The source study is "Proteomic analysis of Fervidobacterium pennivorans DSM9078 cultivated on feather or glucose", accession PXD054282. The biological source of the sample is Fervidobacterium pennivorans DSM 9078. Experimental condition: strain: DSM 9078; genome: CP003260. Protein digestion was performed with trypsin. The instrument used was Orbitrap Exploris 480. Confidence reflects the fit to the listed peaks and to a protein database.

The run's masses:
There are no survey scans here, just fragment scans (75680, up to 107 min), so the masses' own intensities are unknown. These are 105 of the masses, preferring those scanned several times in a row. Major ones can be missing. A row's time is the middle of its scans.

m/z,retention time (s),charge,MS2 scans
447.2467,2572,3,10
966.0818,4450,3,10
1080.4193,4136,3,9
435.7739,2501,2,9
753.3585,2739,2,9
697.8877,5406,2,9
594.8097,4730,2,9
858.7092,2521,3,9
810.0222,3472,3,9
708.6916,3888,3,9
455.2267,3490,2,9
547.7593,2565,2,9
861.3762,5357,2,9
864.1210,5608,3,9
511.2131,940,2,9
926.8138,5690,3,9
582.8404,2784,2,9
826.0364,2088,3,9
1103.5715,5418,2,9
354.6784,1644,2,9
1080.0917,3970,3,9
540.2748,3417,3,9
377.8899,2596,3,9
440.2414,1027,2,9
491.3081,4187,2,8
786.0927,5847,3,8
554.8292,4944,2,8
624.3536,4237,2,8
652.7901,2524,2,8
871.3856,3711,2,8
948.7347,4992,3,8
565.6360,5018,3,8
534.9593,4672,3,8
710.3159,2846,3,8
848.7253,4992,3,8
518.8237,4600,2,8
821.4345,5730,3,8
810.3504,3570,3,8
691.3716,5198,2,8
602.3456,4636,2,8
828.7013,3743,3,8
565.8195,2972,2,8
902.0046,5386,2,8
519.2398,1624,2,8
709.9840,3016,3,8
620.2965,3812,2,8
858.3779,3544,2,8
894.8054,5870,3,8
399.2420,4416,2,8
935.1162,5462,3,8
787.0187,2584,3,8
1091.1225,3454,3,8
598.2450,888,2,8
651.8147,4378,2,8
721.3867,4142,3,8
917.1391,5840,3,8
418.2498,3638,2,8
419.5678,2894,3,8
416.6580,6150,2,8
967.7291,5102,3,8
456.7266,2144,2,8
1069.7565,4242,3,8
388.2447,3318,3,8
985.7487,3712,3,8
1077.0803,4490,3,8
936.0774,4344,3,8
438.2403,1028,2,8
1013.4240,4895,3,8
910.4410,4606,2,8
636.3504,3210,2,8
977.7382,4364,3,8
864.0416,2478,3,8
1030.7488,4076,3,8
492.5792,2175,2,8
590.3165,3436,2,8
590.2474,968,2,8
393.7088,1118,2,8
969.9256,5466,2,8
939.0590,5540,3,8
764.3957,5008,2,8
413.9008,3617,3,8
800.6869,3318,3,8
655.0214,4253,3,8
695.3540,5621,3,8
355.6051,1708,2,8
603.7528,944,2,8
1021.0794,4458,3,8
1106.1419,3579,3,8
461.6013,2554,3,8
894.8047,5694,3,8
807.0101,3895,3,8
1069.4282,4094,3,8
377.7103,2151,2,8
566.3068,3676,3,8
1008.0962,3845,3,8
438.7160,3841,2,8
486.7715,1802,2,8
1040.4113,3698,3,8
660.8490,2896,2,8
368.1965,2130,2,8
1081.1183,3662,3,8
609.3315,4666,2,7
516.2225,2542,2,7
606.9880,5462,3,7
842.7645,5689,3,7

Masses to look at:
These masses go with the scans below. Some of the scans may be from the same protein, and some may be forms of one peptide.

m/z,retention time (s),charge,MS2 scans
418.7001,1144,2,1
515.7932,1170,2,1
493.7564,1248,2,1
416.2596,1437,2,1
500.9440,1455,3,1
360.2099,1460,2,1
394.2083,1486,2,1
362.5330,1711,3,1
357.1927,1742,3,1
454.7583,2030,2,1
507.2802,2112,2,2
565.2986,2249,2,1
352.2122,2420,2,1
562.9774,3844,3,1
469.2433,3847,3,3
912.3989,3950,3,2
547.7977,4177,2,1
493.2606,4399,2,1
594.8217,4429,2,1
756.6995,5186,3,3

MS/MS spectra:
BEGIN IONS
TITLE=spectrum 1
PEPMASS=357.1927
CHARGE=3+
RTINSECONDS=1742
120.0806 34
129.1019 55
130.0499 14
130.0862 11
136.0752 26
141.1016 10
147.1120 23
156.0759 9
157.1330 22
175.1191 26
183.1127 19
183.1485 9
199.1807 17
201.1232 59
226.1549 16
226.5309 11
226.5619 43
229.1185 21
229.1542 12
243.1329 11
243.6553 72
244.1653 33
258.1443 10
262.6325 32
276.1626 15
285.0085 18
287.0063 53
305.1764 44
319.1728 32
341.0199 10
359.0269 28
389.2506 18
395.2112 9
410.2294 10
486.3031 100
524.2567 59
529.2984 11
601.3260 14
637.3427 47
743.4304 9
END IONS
Fragment annotation:
ion	m/z
b3	395.2112
b4	524.2567
b4^2+	262.6325
b5	637.3427
b5^2+	319.1728
b7-18^2+	410.2294
Ranking:
1) TRHEILSDV, probability 30%
Protein: DUF155 domain-containing protein (Ferpe_0916, H9UBY4), if the peptide is right

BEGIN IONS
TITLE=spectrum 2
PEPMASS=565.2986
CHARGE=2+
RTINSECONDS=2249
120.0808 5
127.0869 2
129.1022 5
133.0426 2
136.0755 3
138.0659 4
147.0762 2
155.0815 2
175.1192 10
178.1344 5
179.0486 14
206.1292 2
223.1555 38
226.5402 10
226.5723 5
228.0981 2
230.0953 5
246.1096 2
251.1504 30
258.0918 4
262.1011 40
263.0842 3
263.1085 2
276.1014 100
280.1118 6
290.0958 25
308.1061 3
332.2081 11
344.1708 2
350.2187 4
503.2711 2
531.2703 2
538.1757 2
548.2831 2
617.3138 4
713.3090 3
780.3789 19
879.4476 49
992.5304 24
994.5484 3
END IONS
Fragment annotation:
ion	m/z
y1	175.1192
y4	503.2711
y5	617.3138
y6	780.3789
y7	879.4476
y8	992.5304
b2	251.1504
b3	350.2187
y2-17	344.1708
b3-18	332.2081
a2	223.1555
immonium Y	136.0755
Ranking:
1) HLVYNAAWR, probability 99%
Protein: Acyl-CoA dehydrogenase (Ferpe_0708, H9UBD8)

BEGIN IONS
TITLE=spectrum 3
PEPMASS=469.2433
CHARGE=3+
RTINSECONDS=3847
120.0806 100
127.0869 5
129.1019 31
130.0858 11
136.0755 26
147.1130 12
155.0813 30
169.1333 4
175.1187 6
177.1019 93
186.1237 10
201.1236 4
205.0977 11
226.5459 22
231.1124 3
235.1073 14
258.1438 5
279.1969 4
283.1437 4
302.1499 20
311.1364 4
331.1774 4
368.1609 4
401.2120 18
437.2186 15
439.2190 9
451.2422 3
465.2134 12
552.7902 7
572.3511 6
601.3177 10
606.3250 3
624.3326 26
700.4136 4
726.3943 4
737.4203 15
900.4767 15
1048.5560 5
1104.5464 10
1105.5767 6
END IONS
Fragment annotation:
ion	m/z
y1	147.1130
y3	439.2190
y5	624.3326
y6	737.4203
y7	900.4767
y9^2+	552.7902
y10^2+	601.3177
y10^3+	401.2120
b2	205.0977
b3	302.1499
y1-18	129.1019
y1-17	130.0858
y2-18	258.1438
y5-18	606.3250
a2	177.1019
PG-28 internal	127.0869
PG internal	155.0813
GK internal	186.1237
FY-28 internal	283.1437
FY internal	311.1364
GFY internal	368.1609
PGFY internal	465.2134
immonium F	120.0806
immonium Y	136.0755
Ranking:
1) GFPGFYIGKYEK, probability 99%
Protein: Acyl-CoA dehydrogenase (Ferpe_0708, H9UBD8)

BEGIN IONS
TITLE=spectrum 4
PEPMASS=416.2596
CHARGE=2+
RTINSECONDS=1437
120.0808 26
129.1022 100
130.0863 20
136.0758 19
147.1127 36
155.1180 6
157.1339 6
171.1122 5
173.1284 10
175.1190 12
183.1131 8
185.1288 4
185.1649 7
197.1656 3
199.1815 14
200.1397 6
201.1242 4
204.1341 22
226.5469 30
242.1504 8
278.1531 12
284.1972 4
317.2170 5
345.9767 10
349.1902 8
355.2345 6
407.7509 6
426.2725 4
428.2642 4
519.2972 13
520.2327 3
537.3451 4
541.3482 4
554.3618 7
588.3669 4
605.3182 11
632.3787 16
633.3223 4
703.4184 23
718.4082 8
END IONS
Fragment annotation:
ion	m/z
y1	147.1127
y2	278.1531
y3	349.1902
y5	519.2972
y6	632.3787
y7	703.4184
b2	200.1397
b6	554.3618
y1-18	129.1022
y1-17	130.0863
b2-17	183.1131
b6-17	537.3451
precursor-17^2+	407.7509
ALG internal	242.1504
LGL internal	284.1972
ALGL internal	355.2345
Ranking:
1) KALGLAMK, probability 99%
Protein: DUF155 domain-containing protein (Ferpe_0916, H9UBY4)

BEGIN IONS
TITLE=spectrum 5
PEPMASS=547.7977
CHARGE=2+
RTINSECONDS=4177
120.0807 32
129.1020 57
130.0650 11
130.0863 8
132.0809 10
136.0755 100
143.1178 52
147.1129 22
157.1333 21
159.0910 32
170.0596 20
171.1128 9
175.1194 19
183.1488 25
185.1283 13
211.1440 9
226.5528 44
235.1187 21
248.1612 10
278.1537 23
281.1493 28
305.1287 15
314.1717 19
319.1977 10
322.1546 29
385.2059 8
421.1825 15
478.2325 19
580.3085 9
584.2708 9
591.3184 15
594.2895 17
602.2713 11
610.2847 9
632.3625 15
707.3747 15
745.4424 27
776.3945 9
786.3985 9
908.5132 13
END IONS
Fragment annotation:
ion	m/z
y1	147.1129
y2	248.1612
y3	319.1977
y6	632.3625
y7	745.4424
y8	908.5132
b6	776.3945
y1-18	129.1020
y1-17	130.0863
a2	322.1546
IAE internal	314.1717
AEIA internal	385.2059
immonium Y	136.0755
immonium W	159.0910
Ranking:
1) WYIAEIATK, probability 99%
Protein: Acyl-CoA dehydrogenase (Ferpe_0708, H9UBD8)

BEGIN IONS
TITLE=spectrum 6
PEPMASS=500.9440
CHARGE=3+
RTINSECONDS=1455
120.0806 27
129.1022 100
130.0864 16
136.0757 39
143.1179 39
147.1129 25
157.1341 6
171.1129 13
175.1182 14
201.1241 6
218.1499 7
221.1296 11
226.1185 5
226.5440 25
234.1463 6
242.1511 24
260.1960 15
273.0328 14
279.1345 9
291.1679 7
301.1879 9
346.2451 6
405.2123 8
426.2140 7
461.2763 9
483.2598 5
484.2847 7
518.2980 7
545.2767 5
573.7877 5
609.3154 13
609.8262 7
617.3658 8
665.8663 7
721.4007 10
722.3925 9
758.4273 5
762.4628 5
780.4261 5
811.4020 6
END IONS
Fragment annotation:
ion	m/z
y1	147.1129
y2	234.1463
y3	291.1679
y4	405.2123
y5	518.2980
y6	617.3658
y7	780.4261
y10^2+	545.2767
y11^2+	609.3154
y12^2+	665.8663
b2	171.1129
b7	721.4007
y1-18	129.1022
y1-17	130.0864
b9-18^2+	483.2598
a2	143.1179
immonium Y	136.0757
Ranking:
1) AVLKGDHYVLNGSK, probability 99%
Protein: Acyl-CoA dehydrogenase (Ferpe_0708, H9UBD8)

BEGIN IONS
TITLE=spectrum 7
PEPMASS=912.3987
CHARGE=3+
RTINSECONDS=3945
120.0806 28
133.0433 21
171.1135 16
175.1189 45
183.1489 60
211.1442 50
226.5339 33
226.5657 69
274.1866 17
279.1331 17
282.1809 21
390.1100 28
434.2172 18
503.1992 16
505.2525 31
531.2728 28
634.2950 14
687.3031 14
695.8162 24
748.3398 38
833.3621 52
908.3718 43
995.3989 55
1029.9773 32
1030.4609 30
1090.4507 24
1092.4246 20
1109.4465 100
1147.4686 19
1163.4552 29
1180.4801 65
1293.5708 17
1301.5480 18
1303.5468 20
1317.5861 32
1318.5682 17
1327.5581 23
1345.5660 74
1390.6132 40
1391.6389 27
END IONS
Fragment annotation: none
Ranking: no confident match

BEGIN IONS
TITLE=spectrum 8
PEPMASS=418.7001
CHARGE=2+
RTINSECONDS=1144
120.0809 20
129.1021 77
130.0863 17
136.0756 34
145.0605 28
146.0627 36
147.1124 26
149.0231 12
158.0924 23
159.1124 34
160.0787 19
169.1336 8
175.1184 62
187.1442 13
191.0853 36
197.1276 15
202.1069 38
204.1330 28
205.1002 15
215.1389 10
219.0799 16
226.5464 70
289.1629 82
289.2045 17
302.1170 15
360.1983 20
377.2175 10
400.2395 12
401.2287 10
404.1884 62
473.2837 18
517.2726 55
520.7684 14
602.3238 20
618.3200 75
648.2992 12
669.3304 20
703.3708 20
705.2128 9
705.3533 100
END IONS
Fragment annotation:
ion	m/z
y1	175.1184
y3	289.1629
y4	404.1884
y5	517.2726
y6	618.3200
y7	705.3533
b2	219.0799
y1-17	158.0924
b3-18	302.1170
a2	191.0853
TL-28 internal	187.1442
TL-18 internal	197.1276
TL internal	215.1389
Ranking:
1) MSTLDGGR, probability 99%
Protein: Acyl-CoA dehydrogenase (Ferpe_0708, H9UBD8)

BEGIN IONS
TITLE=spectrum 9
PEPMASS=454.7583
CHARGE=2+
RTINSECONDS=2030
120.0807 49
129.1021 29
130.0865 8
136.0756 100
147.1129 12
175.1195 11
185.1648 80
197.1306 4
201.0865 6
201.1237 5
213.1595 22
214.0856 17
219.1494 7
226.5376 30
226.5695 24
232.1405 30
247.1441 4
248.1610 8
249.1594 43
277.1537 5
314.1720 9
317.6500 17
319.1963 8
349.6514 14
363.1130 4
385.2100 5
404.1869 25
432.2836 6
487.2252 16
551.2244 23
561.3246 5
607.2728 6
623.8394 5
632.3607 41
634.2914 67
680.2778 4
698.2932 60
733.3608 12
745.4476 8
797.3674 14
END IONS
Against scan 5, this peptide measures about 186.08 Da lighter. Shared peaks include that scan's y1, y2, y3, y6 and y7.
Fragment annotation:
ion	m/z
y1	147.1129
y2	248.1610
y3	319.1963
y4	432.2836
y5	561.3246
y6	632.3607
y7	745.4476
b2	277.1537
y1-18	129.1021
y1-17	130.0865
a2	249.1594
IAE internal	314.1720
AEIA internal	385.2100
immonium Y	136.0756
Ranking:
1) YIAEIATK, probability 99%
Protein: Acyl-CoA dehydrogenase (Ferpe_0708, H9UBD8)

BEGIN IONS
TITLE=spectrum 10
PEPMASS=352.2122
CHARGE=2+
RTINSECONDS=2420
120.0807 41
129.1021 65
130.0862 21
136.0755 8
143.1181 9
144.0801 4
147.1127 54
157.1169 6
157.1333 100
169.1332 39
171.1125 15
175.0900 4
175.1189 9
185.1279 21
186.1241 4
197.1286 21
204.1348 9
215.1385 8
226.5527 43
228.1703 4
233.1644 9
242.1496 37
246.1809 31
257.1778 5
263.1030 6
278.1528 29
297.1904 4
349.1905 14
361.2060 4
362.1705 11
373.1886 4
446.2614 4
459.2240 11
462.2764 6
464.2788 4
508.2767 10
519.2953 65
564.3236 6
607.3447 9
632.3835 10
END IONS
Relative to scan 4, this peptide measures about 128.09 Da lighter. Shared peaks include that scan's y1, y2, y3, y5 and y6.
Fragment annotation:
ion	m/z
y1	147.1127
y2	278.1528
y3	349.1905
y4	462.2764
y5	519.2953
y6	632.3835
b2	185.1279
b3	242.1496
y1-18	129.1021
y1-17	130.0862
a2	157.1333
LG-28 internal	143.1181
LG internal	171.1125
GLAM internal	373.1886
Ranking:
1) ALGLAMK, probability 99%
Protein: DUF155 domain-containing protein (Ferpe_0916, H9UBY4)

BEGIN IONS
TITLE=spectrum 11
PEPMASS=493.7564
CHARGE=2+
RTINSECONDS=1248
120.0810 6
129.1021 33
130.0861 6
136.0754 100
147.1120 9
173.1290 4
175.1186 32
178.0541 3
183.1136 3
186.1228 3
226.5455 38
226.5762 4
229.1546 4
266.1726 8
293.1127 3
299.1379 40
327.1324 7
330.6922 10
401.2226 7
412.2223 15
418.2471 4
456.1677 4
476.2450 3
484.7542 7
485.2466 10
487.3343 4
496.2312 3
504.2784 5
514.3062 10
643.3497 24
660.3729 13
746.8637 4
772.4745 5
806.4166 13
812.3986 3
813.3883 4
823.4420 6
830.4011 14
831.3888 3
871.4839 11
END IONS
Fragment annotation:
ion	m/z
y1	175.1186
y3	418.2471
y4^2+	266.1726
y5	660.3729
y5^2+	330.6922
y6	823.4420
y6^2+	412.2223
b2	327.1324
b3	456.1677
b6	812.3986
y3-17	401.2226
y4-17	514.3062
y5-17	643.3497
y6-17	806.4166
a2	299.1379
precursor-18^2+	484.7542
precursor-17^2+	485.2466
YE internal	293.1127
immonium Y	136.0754
Ranking:
1) YYELSRR, probability 99%
Protein: DUF155 domain-containing protein (Ferpe_0916, H9UBY4)

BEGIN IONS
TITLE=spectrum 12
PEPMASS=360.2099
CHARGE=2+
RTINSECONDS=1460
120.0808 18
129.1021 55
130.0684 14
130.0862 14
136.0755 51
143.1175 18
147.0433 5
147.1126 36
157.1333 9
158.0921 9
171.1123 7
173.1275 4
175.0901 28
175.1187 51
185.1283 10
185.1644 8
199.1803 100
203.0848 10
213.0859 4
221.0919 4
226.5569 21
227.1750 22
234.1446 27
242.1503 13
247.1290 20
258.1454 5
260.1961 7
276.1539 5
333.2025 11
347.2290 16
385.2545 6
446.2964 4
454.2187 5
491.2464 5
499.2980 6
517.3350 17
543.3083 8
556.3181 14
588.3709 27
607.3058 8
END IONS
Compared with scan 10, the neutral mass is about 16.00 Da heavier. Recurring here: that scan's b2, b3 and y1.
Fragment annotation:
ion	m/z
y1	147.1126
b2	185.1283
b3	242.1503
y1-18	129.1021
y1-17	130.0862
a2	157.1333
Ranking:
1) ALGLAM[+15.9949]K, probability 90%
Protein: DUF155 domain-containing protein (Ferpe_0916, H9UBY4)

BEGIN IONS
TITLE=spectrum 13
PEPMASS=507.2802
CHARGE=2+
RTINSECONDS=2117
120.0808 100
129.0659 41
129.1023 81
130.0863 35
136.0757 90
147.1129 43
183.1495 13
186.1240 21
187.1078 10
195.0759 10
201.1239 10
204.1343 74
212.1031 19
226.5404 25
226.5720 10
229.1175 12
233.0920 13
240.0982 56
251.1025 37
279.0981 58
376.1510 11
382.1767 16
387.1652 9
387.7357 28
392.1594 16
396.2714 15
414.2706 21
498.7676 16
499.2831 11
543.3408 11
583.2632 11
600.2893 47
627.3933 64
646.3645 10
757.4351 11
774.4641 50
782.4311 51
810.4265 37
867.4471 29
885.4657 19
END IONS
Fragment annotation:
ion	m/z
y1	147.1129
y2	204.1343
y4	414.2706
y6	627.3933
y7	774.4641
y7^2+	387.7357
b2	240.0982
b3	387.1652
b5	600.2893
b7	810.4265
b8	867.4471
y1-18	129.1023
y1-17	130.0863
y2-18	186.1240
y2-17	187.1078
y7-17	757.4351
b5-17	583.2632
a2	212.1031
a7	782.4311
precursor-17^2+	498.7676
immonium F	120.0808
Ranking:
1) [-17.0265]-QQFGRPIGK, probability 99%
Protein: Acyl-CoA dehydrogenase (Ferpe_0708, H9UBD8)

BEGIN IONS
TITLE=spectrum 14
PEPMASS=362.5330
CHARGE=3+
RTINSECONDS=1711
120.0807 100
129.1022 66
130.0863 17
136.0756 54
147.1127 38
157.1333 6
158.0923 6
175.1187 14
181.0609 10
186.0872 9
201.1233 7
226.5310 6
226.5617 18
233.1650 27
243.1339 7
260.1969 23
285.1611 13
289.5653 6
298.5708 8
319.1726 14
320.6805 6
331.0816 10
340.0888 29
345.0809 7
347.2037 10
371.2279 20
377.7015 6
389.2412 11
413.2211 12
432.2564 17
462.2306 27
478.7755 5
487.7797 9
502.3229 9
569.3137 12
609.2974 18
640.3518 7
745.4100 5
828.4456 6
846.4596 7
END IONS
Fragment annotation:
ion	m/z
y1	175.1187
y3	319.1726
y4	432.2564
y5	569.3137
y5^2+	285.1611
y6	640.3518
y6^2+	320.6805
y7^2+	377.7015
y8^2+	413.2211
y1-17	158.0923
a2	233.1650
immonium F	120.0807
Ranking:
1) FLANAHIGSR, probability 99%
Protein: Pseudouridine synthase family protein (Ferpe_0337, H9UAD5)
Likely co-fragmented peptide: IKTNELELK, 3+, precursor 363.22. Ions: y1 147.1127, y2 260.1969, y3 389.2412, y4 502.3229, y6 745.4100, b7 828.4456, y7 846.4596

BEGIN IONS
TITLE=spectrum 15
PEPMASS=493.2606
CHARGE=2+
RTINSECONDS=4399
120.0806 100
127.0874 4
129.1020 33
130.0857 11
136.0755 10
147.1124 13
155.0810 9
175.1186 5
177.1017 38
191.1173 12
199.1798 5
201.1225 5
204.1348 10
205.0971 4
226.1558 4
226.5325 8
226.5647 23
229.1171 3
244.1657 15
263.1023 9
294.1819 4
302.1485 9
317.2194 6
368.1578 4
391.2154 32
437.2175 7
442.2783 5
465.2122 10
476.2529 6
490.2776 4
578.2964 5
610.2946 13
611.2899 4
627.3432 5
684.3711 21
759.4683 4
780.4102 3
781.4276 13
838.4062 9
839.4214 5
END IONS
Against scan 3, this peptide measures about 420.20 Da lighter. The peaks in common include scan 3's b2, b3 and y1. Moved by the same mass, divided by the ion's charge: that scan's y5 to 204.1348 (y2 here), y6 to 317.2194 (y3 here), y10^2+ to 391.2154 (y7^2+ here).
Fragment annotation:
ion	m/z
y1	147.1124
y2	204.1348
y3	317.2194
y5	627.3432
y6	684.3711
y7	781.4276
y7^2+	391.2154
b2	205.0971
b3	302.1485
b8	839.4214
y1-18	129.1020
y1-17	130.0857
a2	177.1017
PG-28 internal	127.0874
PG internal	155.0810
GFY internal	368.1578
PGFY internal	465.2122
PGFYI internal	578.2964
immonium F	120.0806
immonium Y	136.0755
Ranking:
1) GFPGFYIGK, probability 99%
Protein: Acyl-CoA dehydrogenase (Ferpe_0708, H9UBD8)

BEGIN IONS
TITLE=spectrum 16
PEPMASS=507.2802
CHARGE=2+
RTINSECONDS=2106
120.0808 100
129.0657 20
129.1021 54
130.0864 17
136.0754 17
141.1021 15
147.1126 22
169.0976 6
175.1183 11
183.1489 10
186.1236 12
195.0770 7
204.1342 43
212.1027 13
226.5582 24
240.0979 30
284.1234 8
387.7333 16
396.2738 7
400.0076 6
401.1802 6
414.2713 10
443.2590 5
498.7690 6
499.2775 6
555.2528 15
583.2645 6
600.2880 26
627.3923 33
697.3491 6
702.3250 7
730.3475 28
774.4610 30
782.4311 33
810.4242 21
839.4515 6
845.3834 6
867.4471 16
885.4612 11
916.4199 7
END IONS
Same precursor as scan 13 and at about the same time. Recurring here: that scan's b7, b8, y1, y2, y4, y6, y7 and y7^2+.
Fragment annotation:
ion	m/z
y1	147.1126
y2	204.1342
y4	414.2713
y6	627.3923
y7	774.4610
y7^2+	387.7333
b2	240.0979
b5	600.2880
b7	810.4242
b8	867.4471
y1-18	129.1021
y1-17	130.0864
y2-18	186.1236
b5-17	583.2645
a2	212.1027
a7	782.4311
a8	839.4515
precursor-17^2+	498.7690
immonium F	120.0808
Ranking:
1) [-17.0265]-QQFGRPIGK, probability 99%
Protein: Acyl-CoA dehydrogenase (Ferpe_0708, H9UBD8)

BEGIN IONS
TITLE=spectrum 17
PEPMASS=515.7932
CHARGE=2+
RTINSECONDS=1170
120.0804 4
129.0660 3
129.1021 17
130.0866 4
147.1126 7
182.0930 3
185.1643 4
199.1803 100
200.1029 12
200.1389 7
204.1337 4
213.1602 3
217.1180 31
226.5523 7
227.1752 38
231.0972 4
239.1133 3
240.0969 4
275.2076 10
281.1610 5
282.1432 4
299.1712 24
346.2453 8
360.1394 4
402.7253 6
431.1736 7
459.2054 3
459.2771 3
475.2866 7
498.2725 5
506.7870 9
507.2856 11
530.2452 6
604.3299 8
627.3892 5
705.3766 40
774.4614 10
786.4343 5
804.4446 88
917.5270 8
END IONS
Relative to scan 13, the neutral mass is about 17.03 Da heavier. Shared peaks include scan 13's y1, y2, y6 and y7.
Fragment annotation:
ion	m/z
y1	147.1126
y2	204.1337
y6	627.3892
y7	774.4614
y1-18	129.1021
y1-17	130.0866
b2-18	239.1133
b2-17	240.0969
precursor-18^2+	506.7870
precursor-17^2+	507.2856
immonium F	120.0804
Ranking:
1) QQFGRPIGK, probability 90%
Protein: Acyl-CoA dehydrogenase (Ferpe_0708, H9UBD8)
Likely co-fragmented peptide: LIVTEEAKK, 2+, precursor 515.81. Ions: b2 227.1752, y2 275.2076, y3 346.2453, y4 475.2866, y5 604.3299, y6 705.3766, y7 804.4446, y8 917.5270

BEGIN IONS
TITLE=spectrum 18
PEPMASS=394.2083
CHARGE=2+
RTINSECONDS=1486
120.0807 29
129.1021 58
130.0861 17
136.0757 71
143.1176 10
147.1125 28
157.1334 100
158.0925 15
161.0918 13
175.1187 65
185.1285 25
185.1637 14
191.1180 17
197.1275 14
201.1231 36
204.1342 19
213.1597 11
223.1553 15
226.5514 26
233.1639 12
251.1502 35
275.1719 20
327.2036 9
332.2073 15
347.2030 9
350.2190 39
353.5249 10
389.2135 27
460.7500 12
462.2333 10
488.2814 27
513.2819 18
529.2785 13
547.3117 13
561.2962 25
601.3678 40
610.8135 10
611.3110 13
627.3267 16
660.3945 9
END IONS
Compared with scan 2, this peptide measures about 342.18 Da lighter. The peaks in common include scan 2's b2 and b3. Moved by the same mass: that scan's y4 to 161.0918 (y2 here).
Fragment annotation:
ion	m/z
y2	161.0918
b2	251.1502
b3	350.2190
b4	513.2819
b5	627.3267
b3-18	332.2073
a2	223.1553
immonium Y	136.0757
Ranking:
1) HLVYNAA, probability 90%
Protein: Acyl-CoA dehydrogenase (Ferpe_0708, H9UBD8)

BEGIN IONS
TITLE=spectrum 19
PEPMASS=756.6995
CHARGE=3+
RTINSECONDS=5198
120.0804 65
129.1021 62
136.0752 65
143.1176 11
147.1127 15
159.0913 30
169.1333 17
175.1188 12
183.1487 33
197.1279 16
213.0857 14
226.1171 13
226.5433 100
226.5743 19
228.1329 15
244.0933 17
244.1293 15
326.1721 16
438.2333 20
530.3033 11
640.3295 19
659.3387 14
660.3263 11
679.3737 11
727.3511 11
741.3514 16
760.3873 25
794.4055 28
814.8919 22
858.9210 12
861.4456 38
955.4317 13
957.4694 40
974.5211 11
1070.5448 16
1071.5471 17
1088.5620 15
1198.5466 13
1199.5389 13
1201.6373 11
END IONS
Fragment annotation:
ion	m/z
y1	147.1127
y3	438.2333
y5	679.3737
y6	794.4055
y7	957.4694
y8	1070.5448
y12^2+	814.8919
b2	244.1293
b6	640.3295
b10	1198.5466
y1-18	129.1021
b2-18	226.1171
PDI internal	326.1721
immonium Y	136.0752
immonium W	159.0913
y8 isotope	1071.5471
Ranking:
1) DKPDIAWENELYDQLYQK, probability 90%
Protein: DUF155 domain-containing protein (Ferpe_0916, H9UBY4)

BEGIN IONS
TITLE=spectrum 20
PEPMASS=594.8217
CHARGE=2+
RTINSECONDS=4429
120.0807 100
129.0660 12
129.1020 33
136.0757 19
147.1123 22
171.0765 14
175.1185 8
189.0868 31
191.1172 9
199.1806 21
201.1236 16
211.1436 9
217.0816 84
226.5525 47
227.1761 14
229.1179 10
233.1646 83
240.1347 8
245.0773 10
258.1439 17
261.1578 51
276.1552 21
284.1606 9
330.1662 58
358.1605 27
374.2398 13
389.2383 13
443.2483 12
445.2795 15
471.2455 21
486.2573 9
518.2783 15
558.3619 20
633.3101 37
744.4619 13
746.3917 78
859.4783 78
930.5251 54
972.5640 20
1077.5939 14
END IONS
Fragment annotation:
ion	m/z
y1	147.1123
y2	276.1552
y3	389.2383
y4	518.2783
y5	633.3101
y6	746.3917
y7	859.4783
y8	972.5640
b2	217.0816
b3	330.1662
b4	443.2483
y1-18	129.1020
y2-18	258.1439
a2	189.0868
LL-28 internal	199.1806
DL-28 internal	201.1236
LL internal	227.1761
DL internal	229.1179
DE internal	245.0773
IDE internal	358.1605
LIDE internal	471.2455
Ranking:
1) TDLLIDEIEK, probability 99%
Protein: DUF155 domain-containing protein (Ferpe_0916, H9UBY4)

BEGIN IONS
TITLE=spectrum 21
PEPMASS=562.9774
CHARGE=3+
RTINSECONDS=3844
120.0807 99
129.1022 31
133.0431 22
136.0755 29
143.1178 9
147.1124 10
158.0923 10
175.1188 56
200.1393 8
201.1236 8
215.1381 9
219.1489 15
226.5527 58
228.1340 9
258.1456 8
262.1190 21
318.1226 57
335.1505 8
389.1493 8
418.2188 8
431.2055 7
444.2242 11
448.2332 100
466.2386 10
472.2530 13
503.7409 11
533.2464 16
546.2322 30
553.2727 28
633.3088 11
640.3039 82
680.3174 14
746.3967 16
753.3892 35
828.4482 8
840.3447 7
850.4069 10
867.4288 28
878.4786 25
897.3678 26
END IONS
Relative to scan 20, this peptide measures about 498.28 Da heavier. Recurring here: scan 20's y1, y5 and y6. Shifted by that mass: scan 20's b3 to 828.4482 (b7 here).
Fragment annotation:
ion	m/z
y1	147.1124
y5	633.3088
y6	746.3967
b7	828.4482
y1-18	129.1022
y2-18	258.1456
a2	215.1381
Ranking:
1) IEQKTDLLIDEIEK, probability 90%
Protein: DUF155 domain-containing protein (Ferpe_0916, H9UBY4)

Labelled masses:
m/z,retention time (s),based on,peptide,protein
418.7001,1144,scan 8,MSTLDGGR,Acyl-CoA dehydrogenase (H9UBD8)
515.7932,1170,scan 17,QQFGRPIGK,Acyl-CoA dehydrogenase (H9UBD8)
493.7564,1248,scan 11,YYELSRR,DUF155 domain-containing protein (H9UBY4)
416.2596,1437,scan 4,KALGLAMK,DUF155 domain-containing protein (H9UBY4)
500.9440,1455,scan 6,AVLKGDHYVLNGSK,Acyl-CoA dehydrogenase (H9UBD8)
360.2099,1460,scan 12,ALGLAM[+15.9949]K,DUF155 domain-containing protein (H9UBY4)
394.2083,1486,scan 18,HLVYNAA,Acyl-CoA dehydrogenase (H9UBD8)
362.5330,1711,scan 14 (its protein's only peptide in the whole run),FLANAHIGSR,Pseudouridine synthase family protein (H9UAD5) (rests on one peptide)
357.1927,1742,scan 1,TRHEILSDV (only a guess),"DUF155 domain-containing protein (H9UBY4), if the peptide is right"
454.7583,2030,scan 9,YIAEIATK,Acyl-CoA dehydrogenase (H9UBD8)
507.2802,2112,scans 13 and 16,[-17.0265]-QQFGRPIGK,Acyl-CoA dehydrogenase (H9UBD8)
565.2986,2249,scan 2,HLVYNAAWR,Acyl-CoA dehydrogenase (H9UBD8)
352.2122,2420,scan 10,ALGLAMK,DUF155 domain-containing protein (H9UBY4)
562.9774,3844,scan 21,IEQKTDLLIDEIEK,DUF155 domain-containing protein (H9UBY4)
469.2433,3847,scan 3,GFPGFYIGKYEK,Acyl-CoA dehydrogenase (H9UBD8)
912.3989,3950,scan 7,unlabelled,-
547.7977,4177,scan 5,WYIAEIATK,Acyl-CoA dehydrogenase (H9UBD8)
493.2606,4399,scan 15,GFPGFYIGK,Acyl-CoA dehydrogenase (H9UBD8)
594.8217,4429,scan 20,TDLLIDEIEK,DUF155 domain-containing protein (H9UBY4)
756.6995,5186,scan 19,DKPDIAWENELYDQLYQK,DUF155 domain-containing protein (H9UBY4)

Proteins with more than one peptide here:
- Scans 2, 3, 5, 6, 8, 9, 13, 15, 16, 17 and 18: 9 peptides of Acyl-CoA dehydrogenase (Ferpe_0708, H9UBD8). These scans cover residues 141-154, 189-200, 236-243, 269-277, 283-291 and 297-305 of its 380 residues.
- Scans 4, 10, 11, 12, 19, 20 and 21: 6 peptides of DUF155 domain-containing protein (Ferpe_0916, H9UBY4). These scans cover residues 132-145, 158-165, 181-198 and 202-208 of its 259 residues. Scan 1 may belong here too.